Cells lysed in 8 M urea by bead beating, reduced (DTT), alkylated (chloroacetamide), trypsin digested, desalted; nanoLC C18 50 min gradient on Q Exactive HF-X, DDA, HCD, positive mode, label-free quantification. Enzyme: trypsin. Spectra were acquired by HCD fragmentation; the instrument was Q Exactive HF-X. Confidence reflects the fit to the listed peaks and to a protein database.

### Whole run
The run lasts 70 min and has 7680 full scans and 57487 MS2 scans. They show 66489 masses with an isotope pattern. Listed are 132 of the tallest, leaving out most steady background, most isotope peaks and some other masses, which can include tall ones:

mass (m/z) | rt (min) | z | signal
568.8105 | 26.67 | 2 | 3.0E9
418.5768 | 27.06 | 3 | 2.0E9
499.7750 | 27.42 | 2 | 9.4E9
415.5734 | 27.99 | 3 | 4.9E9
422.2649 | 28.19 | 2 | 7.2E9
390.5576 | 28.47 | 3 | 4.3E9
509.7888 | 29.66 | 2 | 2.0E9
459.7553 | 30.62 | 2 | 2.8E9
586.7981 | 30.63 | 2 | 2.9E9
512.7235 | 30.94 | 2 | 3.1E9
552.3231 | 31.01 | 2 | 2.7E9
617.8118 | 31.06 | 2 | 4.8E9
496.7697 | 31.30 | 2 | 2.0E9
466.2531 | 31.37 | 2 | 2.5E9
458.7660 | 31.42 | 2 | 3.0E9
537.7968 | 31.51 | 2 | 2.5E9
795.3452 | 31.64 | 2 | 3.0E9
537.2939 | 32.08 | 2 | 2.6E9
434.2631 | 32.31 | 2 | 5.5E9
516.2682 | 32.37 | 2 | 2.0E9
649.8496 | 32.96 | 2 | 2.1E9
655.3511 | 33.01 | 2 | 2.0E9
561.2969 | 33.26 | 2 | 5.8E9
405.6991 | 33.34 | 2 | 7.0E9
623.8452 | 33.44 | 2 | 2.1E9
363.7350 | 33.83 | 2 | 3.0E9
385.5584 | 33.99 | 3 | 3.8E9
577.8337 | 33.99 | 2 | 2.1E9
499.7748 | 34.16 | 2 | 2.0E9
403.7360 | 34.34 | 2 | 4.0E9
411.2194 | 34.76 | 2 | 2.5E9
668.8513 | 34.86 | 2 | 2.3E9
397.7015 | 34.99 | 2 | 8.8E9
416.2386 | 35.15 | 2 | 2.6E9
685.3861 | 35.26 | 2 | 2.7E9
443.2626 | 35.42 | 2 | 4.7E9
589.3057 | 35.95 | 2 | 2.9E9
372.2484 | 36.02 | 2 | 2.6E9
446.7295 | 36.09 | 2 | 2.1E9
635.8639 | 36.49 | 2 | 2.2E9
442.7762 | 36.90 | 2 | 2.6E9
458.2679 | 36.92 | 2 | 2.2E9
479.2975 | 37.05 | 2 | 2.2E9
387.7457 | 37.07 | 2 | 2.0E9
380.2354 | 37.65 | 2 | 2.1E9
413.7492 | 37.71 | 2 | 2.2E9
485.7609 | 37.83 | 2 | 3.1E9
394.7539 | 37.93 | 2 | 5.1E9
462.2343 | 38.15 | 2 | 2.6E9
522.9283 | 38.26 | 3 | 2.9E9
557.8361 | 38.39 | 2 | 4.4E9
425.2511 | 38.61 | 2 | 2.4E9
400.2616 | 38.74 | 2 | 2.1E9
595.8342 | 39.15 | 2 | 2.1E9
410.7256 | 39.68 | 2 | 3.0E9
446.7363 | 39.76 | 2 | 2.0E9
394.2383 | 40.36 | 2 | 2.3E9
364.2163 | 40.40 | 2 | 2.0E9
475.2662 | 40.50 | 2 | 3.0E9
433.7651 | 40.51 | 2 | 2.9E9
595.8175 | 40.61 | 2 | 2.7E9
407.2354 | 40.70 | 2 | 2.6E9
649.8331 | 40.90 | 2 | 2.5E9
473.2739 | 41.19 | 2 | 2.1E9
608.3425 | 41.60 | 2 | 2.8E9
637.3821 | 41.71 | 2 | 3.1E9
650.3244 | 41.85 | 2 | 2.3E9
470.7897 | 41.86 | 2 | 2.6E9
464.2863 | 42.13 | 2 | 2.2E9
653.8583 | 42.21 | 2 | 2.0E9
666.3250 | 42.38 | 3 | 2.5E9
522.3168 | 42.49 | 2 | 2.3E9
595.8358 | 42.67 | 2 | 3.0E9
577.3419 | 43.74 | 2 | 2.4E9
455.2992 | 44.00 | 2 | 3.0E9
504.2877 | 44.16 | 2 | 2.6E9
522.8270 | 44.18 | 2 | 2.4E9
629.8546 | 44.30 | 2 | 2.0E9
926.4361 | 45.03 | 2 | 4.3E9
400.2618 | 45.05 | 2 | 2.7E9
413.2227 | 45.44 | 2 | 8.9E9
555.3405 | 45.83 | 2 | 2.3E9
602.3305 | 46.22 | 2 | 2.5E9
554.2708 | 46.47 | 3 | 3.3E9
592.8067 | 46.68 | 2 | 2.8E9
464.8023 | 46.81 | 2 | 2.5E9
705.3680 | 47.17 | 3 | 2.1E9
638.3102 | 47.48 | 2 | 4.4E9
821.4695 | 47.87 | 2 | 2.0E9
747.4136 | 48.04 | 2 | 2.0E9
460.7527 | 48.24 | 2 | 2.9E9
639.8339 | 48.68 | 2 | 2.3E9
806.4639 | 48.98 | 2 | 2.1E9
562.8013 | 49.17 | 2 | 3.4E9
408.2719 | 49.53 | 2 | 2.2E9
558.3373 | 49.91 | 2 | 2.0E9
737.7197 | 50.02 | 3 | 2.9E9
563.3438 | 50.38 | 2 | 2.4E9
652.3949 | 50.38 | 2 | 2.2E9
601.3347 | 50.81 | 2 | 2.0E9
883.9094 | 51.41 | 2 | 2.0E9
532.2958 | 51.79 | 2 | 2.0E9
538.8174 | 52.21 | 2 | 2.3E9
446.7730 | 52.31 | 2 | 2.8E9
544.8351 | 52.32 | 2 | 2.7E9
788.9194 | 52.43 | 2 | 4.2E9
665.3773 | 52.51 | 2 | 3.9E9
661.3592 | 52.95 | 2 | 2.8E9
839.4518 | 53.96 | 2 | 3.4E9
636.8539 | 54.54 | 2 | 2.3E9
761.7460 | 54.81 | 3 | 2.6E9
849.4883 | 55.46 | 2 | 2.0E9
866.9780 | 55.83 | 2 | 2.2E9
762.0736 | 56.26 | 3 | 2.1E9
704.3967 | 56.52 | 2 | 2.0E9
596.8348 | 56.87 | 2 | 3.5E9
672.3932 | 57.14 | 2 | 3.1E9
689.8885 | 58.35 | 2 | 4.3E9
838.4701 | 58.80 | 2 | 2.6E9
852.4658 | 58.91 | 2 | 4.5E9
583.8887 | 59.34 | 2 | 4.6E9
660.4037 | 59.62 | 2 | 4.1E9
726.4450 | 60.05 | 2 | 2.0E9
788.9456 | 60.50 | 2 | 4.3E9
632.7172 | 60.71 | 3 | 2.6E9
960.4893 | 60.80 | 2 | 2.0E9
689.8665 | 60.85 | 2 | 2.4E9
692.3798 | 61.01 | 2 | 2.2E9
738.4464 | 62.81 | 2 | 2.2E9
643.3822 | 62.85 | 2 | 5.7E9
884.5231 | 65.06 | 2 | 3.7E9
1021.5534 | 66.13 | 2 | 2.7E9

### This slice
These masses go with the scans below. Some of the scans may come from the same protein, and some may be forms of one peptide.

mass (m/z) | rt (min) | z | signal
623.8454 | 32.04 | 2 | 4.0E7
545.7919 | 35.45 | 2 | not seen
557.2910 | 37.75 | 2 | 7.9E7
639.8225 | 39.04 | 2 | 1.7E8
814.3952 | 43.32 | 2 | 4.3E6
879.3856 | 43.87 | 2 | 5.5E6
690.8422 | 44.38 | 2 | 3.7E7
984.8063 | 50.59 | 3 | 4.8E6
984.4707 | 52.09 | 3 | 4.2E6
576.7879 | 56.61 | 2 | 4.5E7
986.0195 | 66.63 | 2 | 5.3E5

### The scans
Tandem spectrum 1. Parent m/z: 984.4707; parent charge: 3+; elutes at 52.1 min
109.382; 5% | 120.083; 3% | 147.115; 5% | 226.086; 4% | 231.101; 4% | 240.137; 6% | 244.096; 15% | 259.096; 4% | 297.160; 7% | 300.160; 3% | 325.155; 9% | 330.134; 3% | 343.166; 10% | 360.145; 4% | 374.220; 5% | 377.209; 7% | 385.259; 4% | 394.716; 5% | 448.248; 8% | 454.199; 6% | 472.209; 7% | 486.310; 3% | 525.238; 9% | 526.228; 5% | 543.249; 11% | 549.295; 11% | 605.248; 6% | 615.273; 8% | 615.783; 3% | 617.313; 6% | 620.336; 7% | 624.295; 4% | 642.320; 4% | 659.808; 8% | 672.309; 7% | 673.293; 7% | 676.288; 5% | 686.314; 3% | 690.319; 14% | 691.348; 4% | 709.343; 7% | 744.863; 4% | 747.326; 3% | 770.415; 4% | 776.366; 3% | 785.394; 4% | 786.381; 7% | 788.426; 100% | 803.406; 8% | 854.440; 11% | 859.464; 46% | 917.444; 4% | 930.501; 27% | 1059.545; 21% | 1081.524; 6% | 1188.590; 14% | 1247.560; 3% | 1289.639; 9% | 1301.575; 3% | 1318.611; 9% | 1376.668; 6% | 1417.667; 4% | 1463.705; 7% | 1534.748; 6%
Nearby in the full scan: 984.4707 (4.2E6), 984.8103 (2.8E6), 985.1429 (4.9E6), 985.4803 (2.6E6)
What each peak is:
- y1 +K, 147.115
- y3 +TE, 377.209
- y4 +A, 448.248
- y5 +T, 549.295
- y6 +A, 620.336
- y8 +PA, 788.426
- y8^2, 394.716
- y9 +A, 859.464
- y10 +A, 930.501
- y11 +E, 1059.545
- y12 +E, 1188.590
- y13 +T, 1289.639
- y14 +S, 1376.668
- y15 +S, 1463.705
- y16 +A, 1534.748
- b2 +EN, 244.096
- b3 +V, 343.166
- b4 +E, 472.209
- b5 +A, 543.249
- b6 +F, 690.319
- b7 +L, 803.406
- b8 +N, 917.444
- b12, 1247.560
- b13 +A, 1318.611
- b14 +V, 1417.667
- y8-18, 770.415
- b2-18, 226.086
- b3-18, 325.155
- b4-18, 454.199
- b5-18, 525.238
- b6-18, 672.309
- b6-17, 673.293
- b7-18, 785.394
- b7-17, 786.381
- b13-17, 1301.575
- int. TE, 231.101
- int. AAP, 240.137
- int. EE, 259.096
- int. VEA, 300.160
- int. EEA, 330.134
- int. TEE, 360.145
- imm(F), 120.083
Sequences that fit:
- ENVEAFLNGDSAAVASSTEEAAPAATATEK (very likely)
From: Dihydrolipoamide acetyltransferase component of pyruvate dehydrogenase complex (pdhC, A0A2X0S2Z0)

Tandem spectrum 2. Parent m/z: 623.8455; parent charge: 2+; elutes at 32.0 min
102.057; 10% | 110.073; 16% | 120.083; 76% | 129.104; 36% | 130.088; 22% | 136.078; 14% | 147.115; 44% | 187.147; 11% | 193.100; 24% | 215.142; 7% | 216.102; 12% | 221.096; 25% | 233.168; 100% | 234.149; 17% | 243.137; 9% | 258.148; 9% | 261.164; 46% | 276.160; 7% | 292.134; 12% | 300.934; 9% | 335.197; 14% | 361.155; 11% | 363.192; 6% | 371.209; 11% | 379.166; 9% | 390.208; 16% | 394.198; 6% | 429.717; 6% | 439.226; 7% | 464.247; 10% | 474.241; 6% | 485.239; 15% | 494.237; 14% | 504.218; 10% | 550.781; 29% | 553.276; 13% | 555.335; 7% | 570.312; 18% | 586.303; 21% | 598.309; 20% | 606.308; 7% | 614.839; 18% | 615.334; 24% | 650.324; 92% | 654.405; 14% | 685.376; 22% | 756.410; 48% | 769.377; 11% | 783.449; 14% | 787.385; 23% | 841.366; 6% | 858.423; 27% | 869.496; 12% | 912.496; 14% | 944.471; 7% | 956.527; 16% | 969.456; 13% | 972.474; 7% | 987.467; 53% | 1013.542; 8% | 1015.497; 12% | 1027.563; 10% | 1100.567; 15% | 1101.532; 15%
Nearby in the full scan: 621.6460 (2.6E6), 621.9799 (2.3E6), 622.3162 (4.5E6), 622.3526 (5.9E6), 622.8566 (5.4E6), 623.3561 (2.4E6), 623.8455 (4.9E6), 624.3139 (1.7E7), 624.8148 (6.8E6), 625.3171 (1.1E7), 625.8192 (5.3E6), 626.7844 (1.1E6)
What each peak is:
- y1 +K, 147.115
- y2 +S, 234.149
- y3 +T, 335.197
- y4 +E, 464.247
- b3 +RVD, 371.209
- b5 +IA, 555.335
- b6 +V, 654.405
- b7 +E, 783.449
- b8 +E, 912.496
- b9 +T, 1013.542
- b10 +S, 1100.567
- y1-18, 129.104
- y1-17, 130.088
- precursor-18^2, 614.839
- precursor-17^2, 615.334
- imm(E), 102.057
Sequences that fit:
- RVDIAVEETSK (near certain)
From: BMP family ABC transporter substrate-binding protein (nupN, A0A1D2KQK5)
Likely also present: FLEAHPNYEK, 2+, precursor 624.32. Ions: b2 261.164, y2 276.160, b3 390.208, y3 439.226, b5 598.309, y5 650.324, y6 787.385, y7 858.423, b8 972.474, y8 987.467

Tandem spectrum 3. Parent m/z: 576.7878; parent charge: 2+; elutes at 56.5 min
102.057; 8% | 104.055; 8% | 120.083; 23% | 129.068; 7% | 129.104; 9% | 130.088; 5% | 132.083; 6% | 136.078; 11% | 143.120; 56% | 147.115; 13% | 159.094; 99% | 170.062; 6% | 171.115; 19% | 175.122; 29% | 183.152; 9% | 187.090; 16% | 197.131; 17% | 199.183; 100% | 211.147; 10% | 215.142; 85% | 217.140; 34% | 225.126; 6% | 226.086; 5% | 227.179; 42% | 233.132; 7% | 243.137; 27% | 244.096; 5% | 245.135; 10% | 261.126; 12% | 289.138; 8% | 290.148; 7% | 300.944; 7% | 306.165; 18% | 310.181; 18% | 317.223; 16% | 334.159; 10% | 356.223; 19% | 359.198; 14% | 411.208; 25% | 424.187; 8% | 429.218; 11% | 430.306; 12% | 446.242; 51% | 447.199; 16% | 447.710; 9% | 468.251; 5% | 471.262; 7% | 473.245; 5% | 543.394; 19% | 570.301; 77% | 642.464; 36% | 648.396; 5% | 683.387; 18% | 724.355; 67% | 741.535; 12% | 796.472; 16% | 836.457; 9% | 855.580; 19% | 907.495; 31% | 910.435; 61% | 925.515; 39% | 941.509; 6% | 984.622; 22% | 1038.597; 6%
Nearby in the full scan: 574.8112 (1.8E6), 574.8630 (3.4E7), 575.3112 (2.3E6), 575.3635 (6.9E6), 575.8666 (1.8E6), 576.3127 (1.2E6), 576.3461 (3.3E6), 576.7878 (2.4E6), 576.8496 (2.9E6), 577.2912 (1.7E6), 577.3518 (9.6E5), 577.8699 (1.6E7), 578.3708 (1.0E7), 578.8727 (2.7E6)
What each peak is:
- y1 +R, 175.122
- y2 +D, 290.148
- y4 +GV, 446.242
- y6 +FM, 724.355
- y7 +W, 910.435
- b2 +EI, 243.137
- b3 +W, 429.218
- b2-18, 225.126
- b3-18, 411.208
- a1, 102.057
- a2, 215.142
- imm(M), 104.055
- imm(F), 120.083
- imm(W), 159.094
Sequences that fit:
- EIWFMGVDR (near certain)
From: BMP family ABC transporter substrate-binding protein (nupN, A0A1D2KQK5)
Likely also present: LLEILPYYK, 2+, precursor 576.35. Ions: y1 147.115, b2 227.179, y2 310.181, b3 356.223, y3 473.245, y4 570.301, y5 683.387, y6 796.472, y7 925.515, y8 1038.597

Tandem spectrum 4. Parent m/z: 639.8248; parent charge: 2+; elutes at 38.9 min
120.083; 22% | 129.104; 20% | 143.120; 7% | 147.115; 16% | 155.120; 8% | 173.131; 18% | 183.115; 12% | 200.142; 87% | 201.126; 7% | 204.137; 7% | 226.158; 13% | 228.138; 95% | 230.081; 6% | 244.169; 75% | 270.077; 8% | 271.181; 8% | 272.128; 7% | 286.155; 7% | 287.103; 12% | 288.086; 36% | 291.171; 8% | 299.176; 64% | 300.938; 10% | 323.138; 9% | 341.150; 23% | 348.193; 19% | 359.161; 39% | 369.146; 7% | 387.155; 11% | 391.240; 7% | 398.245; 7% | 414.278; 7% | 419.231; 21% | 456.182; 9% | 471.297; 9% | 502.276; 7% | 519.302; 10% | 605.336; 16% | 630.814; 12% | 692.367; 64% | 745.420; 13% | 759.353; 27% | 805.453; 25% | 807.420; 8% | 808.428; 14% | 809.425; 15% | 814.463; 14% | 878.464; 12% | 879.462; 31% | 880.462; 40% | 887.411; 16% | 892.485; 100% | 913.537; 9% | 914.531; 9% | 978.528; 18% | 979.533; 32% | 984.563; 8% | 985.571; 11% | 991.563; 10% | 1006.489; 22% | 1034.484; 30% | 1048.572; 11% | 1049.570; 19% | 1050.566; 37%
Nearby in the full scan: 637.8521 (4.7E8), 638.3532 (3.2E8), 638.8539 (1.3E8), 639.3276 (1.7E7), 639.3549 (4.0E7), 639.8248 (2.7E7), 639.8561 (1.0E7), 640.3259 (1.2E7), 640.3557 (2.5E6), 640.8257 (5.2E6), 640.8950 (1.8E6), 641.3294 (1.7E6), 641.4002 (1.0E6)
What each peak is:
- y1 +K, 147.115
- y2 +G, 204.137
- y3 +S, 291.171
- y4 +G, 348.193
- y5 +A, 419.231
- y7 +SV, 605.336
- y8 +S, 692.367
- y9 +I, 805.453
- y10 +S, 892.485
- y11 +V, 991.563
- y12 +G, 1048.572
- b3 +DN(+0.98)G, 288.086
- b4 +V, 387.155
- y1-18, 129.104
- b3-18, 270.077
- b4-18, 369.146
- b5-18, 456.182
- a4, 359.161
- precursor-18^2, 630.814
- int. VAG, 228.138
- int. N(+0.98)GV, 272.128
Sequences that fit:
- DN(+0.98)GVSISSVAGSGK (very likely)
From: Dihydrolipoamide acetyltransferase component of pyruvate dehydrogenase complex (pdhC, A0A2X0S2Z0)

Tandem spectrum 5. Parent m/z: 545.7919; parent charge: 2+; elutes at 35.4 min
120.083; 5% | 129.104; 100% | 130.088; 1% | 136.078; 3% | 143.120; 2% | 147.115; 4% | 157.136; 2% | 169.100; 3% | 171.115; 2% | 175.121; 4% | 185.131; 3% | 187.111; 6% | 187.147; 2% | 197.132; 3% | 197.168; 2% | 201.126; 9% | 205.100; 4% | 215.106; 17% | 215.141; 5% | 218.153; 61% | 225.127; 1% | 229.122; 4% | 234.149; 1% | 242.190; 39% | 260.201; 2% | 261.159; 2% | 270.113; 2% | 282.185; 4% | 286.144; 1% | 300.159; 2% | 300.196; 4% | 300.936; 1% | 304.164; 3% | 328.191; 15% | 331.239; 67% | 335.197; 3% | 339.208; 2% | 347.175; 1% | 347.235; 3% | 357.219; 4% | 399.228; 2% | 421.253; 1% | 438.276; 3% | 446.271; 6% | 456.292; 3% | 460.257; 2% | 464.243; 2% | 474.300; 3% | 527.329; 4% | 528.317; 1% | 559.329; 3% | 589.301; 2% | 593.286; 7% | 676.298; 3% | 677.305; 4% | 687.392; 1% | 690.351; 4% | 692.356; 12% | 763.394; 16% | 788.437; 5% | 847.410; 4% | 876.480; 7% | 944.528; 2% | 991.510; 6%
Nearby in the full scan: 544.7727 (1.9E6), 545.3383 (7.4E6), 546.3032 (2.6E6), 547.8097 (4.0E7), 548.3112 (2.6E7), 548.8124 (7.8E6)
Against scan 2, the neutral mass is about 156.11 Da lighter. Recurring here: scan 2's y1, y2, y3 and y4. Moved by the same mass: that scan's b3 to 215.106 (b2 here), b5 to 399.228 (b4 here).
What each peak is:
- y1 +K, 147.115
- y2 +S, 234.149
- y3 +T, 335.197
- y4 +E, 464.243
- y5 +E, 593.286
- y6 +V, 692.356
- y7 +A, 763.394
- y8 +I, 876.480
- y9 +D, 991.510
- b2 +VD, 215.106
- b3 +I, 328.191
- b4 +A, 399.228
- y1-18, 129.104
- y1-17, 130.088
- a2, 187.111
- a3, 300.196
- int. DIA, 300.159
Sequences that fit:
- VDIAVEETSK (near certain)
From: BMP family ABC transporter substrate-binding protein (nupN, A0A1D2KQK5)
Likely also present: FGVTQGQLNK, 2+, precursor 546.30. Ions: b2 205.100, y2 261.159, y5 559.329, y6 687.392, y7 788.437, y9 944.528

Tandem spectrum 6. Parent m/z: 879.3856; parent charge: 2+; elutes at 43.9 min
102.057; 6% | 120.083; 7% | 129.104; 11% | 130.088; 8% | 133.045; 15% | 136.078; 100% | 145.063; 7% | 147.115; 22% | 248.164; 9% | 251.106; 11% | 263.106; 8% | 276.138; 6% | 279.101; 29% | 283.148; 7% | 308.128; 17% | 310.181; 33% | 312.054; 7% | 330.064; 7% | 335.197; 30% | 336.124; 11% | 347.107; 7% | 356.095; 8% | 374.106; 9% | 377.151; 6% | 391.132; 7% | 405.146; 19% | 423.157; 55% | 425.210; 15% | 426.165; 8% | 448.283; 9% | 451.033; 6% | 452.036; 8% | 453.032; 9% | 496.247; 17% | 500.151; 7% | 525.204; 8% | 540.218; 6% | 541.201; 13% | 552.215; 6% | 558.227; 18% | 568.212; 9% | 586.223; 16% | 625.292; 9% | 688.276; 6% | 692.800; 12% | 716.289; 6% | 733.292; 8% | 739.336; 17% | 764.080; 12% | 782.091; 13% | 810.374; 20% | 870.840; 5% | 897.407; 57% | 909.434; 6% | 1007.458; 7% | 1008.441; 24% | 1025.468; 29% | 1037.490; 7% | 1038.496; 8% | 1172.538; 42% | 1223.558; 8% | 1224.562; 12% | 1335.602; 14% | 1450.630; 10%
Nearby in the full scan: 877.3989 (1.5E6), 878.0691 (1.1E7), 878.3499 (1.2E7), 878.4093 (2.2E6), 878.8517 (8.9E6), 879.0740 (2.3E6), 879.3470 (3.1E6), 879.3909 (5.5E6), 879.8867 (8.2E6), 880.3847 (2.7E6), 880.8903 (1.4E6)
What each peak is:
- y1 +K, 147.115
- y2 +Y, 310.181
- y3 +D, 425.210
- y4 +A, 496.247
- y5 +E, 625.292
- y6 +N, 739.336
- y7 +A, 810.374
- y8 +S, 897.407
- y9 +Q, 1025.468
- y10 +F, 1172.538
- y11 +Y, 1335.602
- y12 +D, 1450.630
- b2 +SG, 145.063
- b3 +Y, 308.128
- b4 +D, 423.157
- b5 +Y, 586.223
- b6 +F, 733.292
- y1-18, 129.104
- y1-17, 130.088
- y9-18, 1007.458
- y9-17, 1008.441
- b4-18, 405.146
- b5-18, 568.212
- a5, 558.227
- int. YD-28, 251.106
- int. FQ, 276.138
- int. YD, 279.101
- int. GYD, 336.124
- imm(E), 102.057
- imm(F), 120.083
- imm(Y), 136.078
Sequences that fit:
- SGYDYFQSANEADYK (near certain)
From: BMP family ABC transporter substrate-binding protein (nupN, A0A1D2KQK5)

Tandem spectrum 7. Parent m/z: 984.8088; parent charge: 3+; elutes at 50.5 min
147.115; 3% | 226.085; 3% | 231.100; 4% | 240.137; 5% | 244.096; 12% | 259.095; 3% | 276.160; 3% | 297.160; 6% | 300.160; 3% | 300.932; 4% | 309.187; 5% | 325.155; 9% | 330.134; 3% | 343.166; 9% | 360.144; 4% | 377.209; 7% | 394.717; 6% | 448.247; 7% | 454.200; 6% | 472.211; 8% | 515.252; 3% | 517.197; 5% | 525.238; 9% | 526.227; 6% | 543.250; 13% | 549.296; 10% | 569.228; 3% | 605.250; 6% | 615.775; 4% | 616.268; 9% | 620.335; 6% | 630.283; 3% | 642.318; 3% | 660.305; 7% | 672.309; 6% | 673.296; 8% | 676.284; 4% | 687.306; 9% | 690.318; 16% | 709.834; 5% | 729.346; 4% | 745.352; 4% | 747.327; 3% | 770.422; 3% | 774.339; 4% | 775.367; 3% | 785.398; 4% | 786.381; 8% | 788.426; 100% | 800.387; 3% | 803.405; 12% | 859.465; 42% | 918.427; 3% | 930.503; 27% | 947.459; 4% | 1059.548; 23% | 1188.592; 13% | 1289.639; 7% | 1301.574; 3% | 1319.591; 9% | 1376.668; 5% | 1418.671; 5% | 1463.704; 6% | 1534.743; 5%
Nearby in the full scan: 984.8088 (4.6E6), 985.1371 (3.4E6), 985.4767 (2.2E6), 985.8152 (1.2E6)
Against scan 1, this peptide measures about 1.01 Da heavier. The peaks in common include scan 1's y9, y10, y11, y12, y13, y14, y15 and y16. Shifted by that mass: scan 1's b14 to 1418.671.
What each peak is:
- y1 +K, 147.115
- y2 +E, 276.160
- y3 +T, 377.209
- y4 +A, 448.247
- y5 +T, 549.296
- y6 +A, 620.335
- y8 +PA, 788.426
- y8^2, 394.717
- y9 +A, 859.465
- y10 +A, 930.503
- y11 +E, 1059.548
- y12 +E, 1188.592
- y13 +T, 1289.639
- y14 +S, 1376.668
- y15 +S, 1463.704
- y16 +A, 1534.743
- b2 +EN, 244.096
- b3 +V, 343.166
- b4 +E, 472.211
- b5 +A, 543.250
- b6 +F, 690.318
- b7 +L, 803.405
- b8 +N(+0.98), 918.427
- b13, 1319.591
- b14 +V, 1418.671
- y8-18, 770.422
- b2-18, 226.085
- b3-18, 325.155
- b4-18, 454.200
- b5-18, 525.238
- b5-17, 526.227
- b6-18, 672.309
- b6-17, 673.296
- b7-18, 785.398
- b7-17, 786.381
- b13-18, 1301.574
- a5, 515.252
- int. TE, 231.100
- int. AAP, 240.137
- int. EE, 259.095
- int. VEA, 300.160
- int. EEA, 330.134
- int. TEE, 360.144
Sequences that fit:
- ENVEAFLN(+0.98)GDSAAVASSTEEAAPAATATEK (very likely)
From: Dihydrolipoamide acetyltransferase component of pyruvate dehydrogenase complex (pdhC, A0A2X0S2Z0)

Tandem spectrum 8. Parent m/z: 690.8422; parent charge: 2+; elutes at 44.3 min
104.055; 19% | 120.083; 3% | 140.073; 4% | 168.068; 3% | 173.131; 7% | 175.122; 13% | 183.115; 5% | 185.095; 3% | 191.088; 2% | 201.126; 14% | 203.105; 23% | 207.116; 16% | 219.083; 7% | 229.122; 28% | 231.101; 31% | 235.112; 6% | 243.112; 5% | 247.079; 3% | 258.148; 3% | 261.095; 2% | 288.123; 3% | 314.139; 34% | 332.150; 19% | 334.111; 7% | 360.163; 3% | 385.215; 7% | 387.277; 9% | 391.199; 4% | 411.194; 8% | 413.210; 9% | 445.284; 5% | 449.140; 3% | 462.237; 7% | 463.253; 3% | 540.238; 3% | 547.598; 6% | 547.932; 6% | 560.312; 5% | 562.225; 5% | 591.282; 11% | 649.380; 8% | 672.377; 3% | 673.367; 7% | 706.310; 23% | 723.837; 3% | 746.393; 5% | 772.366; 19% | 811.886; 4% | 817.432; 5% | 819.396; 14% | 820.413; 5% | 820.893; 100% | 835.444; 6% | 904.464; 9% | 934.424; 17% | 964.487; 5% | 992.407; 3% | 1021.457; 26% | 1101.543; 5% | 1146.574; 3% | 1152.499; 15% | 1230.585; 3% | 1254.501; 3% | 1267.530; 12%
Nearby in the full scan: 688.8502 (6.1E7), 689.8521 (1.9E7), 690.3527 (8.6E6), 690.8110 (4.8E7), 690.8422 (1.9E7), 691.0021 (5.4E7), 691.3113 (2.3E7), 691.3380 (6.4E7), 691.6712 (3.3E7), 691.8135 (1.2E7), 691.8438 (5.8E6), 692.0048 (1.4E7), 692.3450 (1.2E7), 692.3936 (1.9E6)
What each peak is:
- y4, 445.284
- y5 +D, 560.312
- y6 +W, 746.393
- y7 +A, 817.432
- y8 +S, 904.464
- y10 +NQ, 1146.574
- b2 +SF, 235.112
- y2-17, 258.148
- a2, 207.116
- imm(F), 120.083
Sequences that fit:
- SFNQSAWDGLQK (very likely)
From: BMP family ABC transporter substrate-binding protein (nupN, A0A1D2KQK5)
Likely also present: IDMSDIDEATDR, 2+, precursor 690.81. Ions: y1 175.122, b2 229.122, b3 360.163, y3 391.199, y4 462.237, b5 562.225, y5 591.282, y6 706.310, y7 819.396, y8 934.424, y9 1021.457, y10 1152.499, y11 1267.530

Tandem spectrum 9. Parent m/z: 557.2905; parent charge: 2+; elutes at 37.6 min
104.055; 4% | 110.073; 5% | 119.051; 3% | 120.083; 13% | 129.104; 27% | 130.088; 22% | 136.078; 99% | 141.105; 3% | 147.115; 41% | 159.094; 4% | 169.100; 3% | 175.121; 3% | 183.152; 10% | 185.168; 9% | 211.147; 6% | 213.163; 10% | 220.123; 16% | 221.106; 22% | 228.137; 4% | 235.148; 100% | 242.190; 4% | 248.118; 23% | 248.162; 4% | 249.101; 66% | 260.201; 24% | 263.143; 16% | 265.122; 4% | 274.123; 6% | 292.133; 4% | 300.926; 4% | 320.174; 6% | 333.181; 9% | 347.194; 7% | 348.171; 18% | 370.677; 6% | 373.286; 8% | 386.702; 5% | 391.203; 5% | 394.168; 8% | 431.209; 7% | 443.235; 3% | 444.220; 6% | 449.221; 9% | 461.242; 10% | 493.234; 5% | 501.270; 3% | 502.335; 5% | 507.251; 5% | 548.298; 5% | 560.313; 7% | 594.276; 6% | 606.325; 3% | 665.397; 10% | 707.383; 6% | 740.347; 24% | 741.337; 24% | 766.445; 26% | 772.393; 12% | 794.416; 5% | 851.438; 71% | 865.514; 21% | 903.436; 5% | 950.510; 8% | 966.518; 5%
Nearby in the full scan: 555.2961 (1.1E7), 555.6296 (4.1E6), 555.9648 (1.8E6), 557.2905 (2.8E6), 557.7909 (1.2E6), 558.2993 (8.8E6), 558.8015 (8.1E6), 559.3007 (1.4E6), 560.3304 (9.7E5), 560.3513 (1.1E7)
What each peak is:
- y1 +K, 147.115
- y3 +AD, 333.181
- y4 +Q, 461.242
- y5 +V, 560.313
- y6 +F, 707.383
- y7 +S, 794.416
- y8 +G, 851.438
- y9 +V, 950.510
- b2 +YV, 263.143
- y1-18, 129.104
- y1-17, 130.088
- y4-18, 443.235
- y4-17, 444.220
- a2, 235.148
- int. VQ, 228.137
- int. GSF-18, 274.123
- int. GSF, 292.133
- int. VGSF, 391.203
- imm(F), 120.083
- imm(Y), 136.078
Sequences that fit:
- YVGSFVQADK (near certain)
From: BMP family ABC transporter substrate-binding protein (nupN, A0A1D2KQK5)

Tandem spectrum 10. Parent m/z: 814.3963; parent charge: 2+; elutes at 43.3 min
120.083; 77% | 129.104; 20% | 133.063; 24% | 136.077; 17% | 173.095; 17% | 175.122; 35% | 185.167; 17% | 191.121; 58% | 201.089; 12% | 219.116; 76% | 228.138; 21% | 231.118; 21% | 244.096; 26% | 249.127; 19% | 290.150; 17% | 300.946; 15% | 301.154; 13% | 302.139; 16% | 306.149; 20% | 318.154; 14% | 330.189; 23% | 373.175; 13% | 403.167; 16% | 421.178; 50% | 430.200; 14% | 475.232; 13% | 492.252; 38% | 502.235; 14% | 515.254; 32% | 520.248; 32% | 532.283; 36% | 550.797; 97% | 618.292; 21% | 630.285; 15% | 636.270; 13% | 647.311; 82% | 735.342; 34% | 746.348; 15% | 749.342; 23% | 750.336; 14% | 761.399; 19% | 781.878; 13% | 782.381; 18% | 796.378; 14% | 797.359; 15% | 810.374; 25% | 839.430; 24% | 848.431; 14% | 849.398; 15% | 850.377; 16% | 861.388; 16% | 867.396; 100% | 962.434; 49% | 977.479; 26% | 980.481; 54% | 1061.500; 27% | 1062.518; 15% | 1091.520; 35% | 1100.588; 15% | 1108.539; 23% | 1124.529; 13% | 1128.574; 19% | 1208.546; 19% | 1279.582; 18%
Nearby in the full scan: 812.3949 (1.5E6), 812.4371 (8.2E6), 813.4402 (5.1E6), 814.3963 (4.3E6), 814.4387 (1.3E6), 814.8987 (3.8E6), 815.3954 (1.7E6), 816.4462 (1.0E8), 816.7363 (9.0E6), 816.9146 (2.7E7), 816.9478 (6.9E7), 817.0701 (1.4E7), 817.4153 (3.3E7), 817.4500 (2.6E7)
What each peak is:
- y1 +R, 175.122
- y2 +D, 290.150
- y6, 618.292
- y7 +Q, 746.348
- y8 +D, 861.388
- y9 +T, 962.434
- y10 +V, 1061.500
- y11 +M(+15.99), 1208.546
- y12 +A, 1279.582
- b2 +FT, 249.127
- b2-18, 231.118
- b3-18, 330.189
- int. VAM(+15.99), 318.154
- imm(F), 120.083
Sequences that fit:
- FTVAM(+15.99)VTDQGGVDDR at M+1 (very likely)
From: BMP family ABC transporter substrate-binding protein (nupN, A0A1D2KQK5)

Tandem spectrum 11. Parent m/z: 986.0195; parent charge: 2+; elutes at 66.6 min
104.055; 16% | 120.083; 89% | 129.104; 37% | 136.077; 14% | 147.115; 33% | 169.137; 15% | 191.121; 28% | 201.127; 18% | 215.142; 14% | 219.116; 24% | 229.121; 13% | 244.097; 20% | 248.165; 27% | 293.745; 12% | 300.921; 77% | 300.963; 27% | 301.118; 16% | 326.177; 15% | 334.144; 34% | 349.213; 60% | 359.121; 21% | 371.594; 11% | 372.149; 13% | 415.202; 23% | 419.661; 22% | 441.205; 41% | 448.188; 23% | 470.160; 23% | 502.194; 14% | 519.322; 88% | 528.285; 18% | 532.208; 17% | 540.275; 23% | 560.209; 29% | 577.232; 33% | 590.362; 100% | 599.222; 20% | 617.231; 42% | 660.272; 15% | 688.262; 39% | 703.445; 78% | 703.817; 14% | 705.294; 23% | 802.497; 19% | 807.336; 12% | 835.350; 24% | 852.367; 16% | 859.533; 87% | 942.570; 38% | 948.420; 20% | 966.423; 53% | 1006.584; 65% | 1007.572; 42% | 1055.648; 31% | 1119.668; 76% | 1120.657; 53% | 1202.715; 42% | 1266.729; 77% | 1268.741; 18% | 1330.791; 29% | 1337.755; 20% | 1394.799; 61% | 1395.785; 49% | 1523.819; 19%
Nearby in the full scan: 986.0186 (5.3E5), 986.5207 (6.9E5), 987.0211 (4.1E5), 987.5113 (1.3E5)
What each peak is:
- y1 +K, 147.115
- y2 +T, 248.165
- y3 +T, 349.213
- y5 +GL, 519.322
- y6 +A, 590.362
- y7 +I, 703.445
- y9 +GV, 859.533
- y10 +M(+15.99), 1006.584
- y11 +L, 1119.668
- y12 +F, 1266.729
- y13 +A, 1337.755
- y14 +G, 1394.799
- y15 +E, 1523.819
- b2 +FA, 219.116
- b3 +D, 334.144
- b4 +N, 448.188
- b5 +E, 577.232
- b7 +GA, 705.294
- b8 +F, 852.367
- y1-18, 129.104
- y10-64, 942.570
- y14-64, 1330.791
- b5-17, 560.209
- b6-17, 617.231
- b7-17, 688.262
- b9-17, 948.420
- a2, 191.121
- int. LT, 215.142
- int. NE, 244.097
- int. ADN, 301.118
- imm(M), 104.055
- imm(F), 120.083
Sequences that fit:
- FADNEGAFLM(+15.99)GVIAGLTTK (very likely)
From: BMP family ABC transporter substrate-binding protein (nupN, A0A1D2KQK5)

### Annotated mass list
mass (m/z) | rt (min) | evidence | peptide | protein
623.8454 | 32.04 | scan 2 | RVDIAVEETSK | nupN
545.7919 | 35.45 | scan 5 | VDIAVEETSK | nupN
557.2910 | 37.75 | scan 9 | YVGSFVQADK | nupN
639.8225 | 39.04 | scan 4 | DN(+0.98)GVSISSVAGSGK | pdhC
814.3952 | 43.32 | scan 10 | FTVAM(+15.99)VTDQGGVDDR at M+1 | nupN
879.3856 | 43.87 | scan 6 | SGYDYFQSANEADYK | nupN
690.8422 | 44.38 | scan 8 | SFNQSAWDGLQK | nupN
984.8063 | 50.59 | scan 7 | ENVEAFLN(+0.98)GDSAAVASSTEEAAPAATATEK | pdhC
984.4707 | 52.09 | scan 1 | ENVEAFLNGDSAAVASSTEEAAPAATATEK | pdhC
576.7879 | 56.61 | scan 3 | EIWFMGVDR | nupN
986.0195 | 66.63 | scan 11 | FADNEGAFLM(+15.99)GVIAGLTTK | nupN

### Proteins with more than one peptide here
- Scans 1, 4 and 7: 2 peptides of Dihydrolipoamide acetyltransferase component of pyruvate dehydrogenase complex (pdhC, A0A2X0S2Z0). These scans cover residues 148-161 and 168-197 of its 439 residues.
- Scans 2, 3, 5, 6, 8, 9, 10 and 11: 8 peptides of BMP family ABC transporter substrate-binding protein (nupN, A0A1D2KQK5). These scans cover residues 39-65, 77-91, 146-164, 203-212, 254-262 and 287-297 of its 354 residues.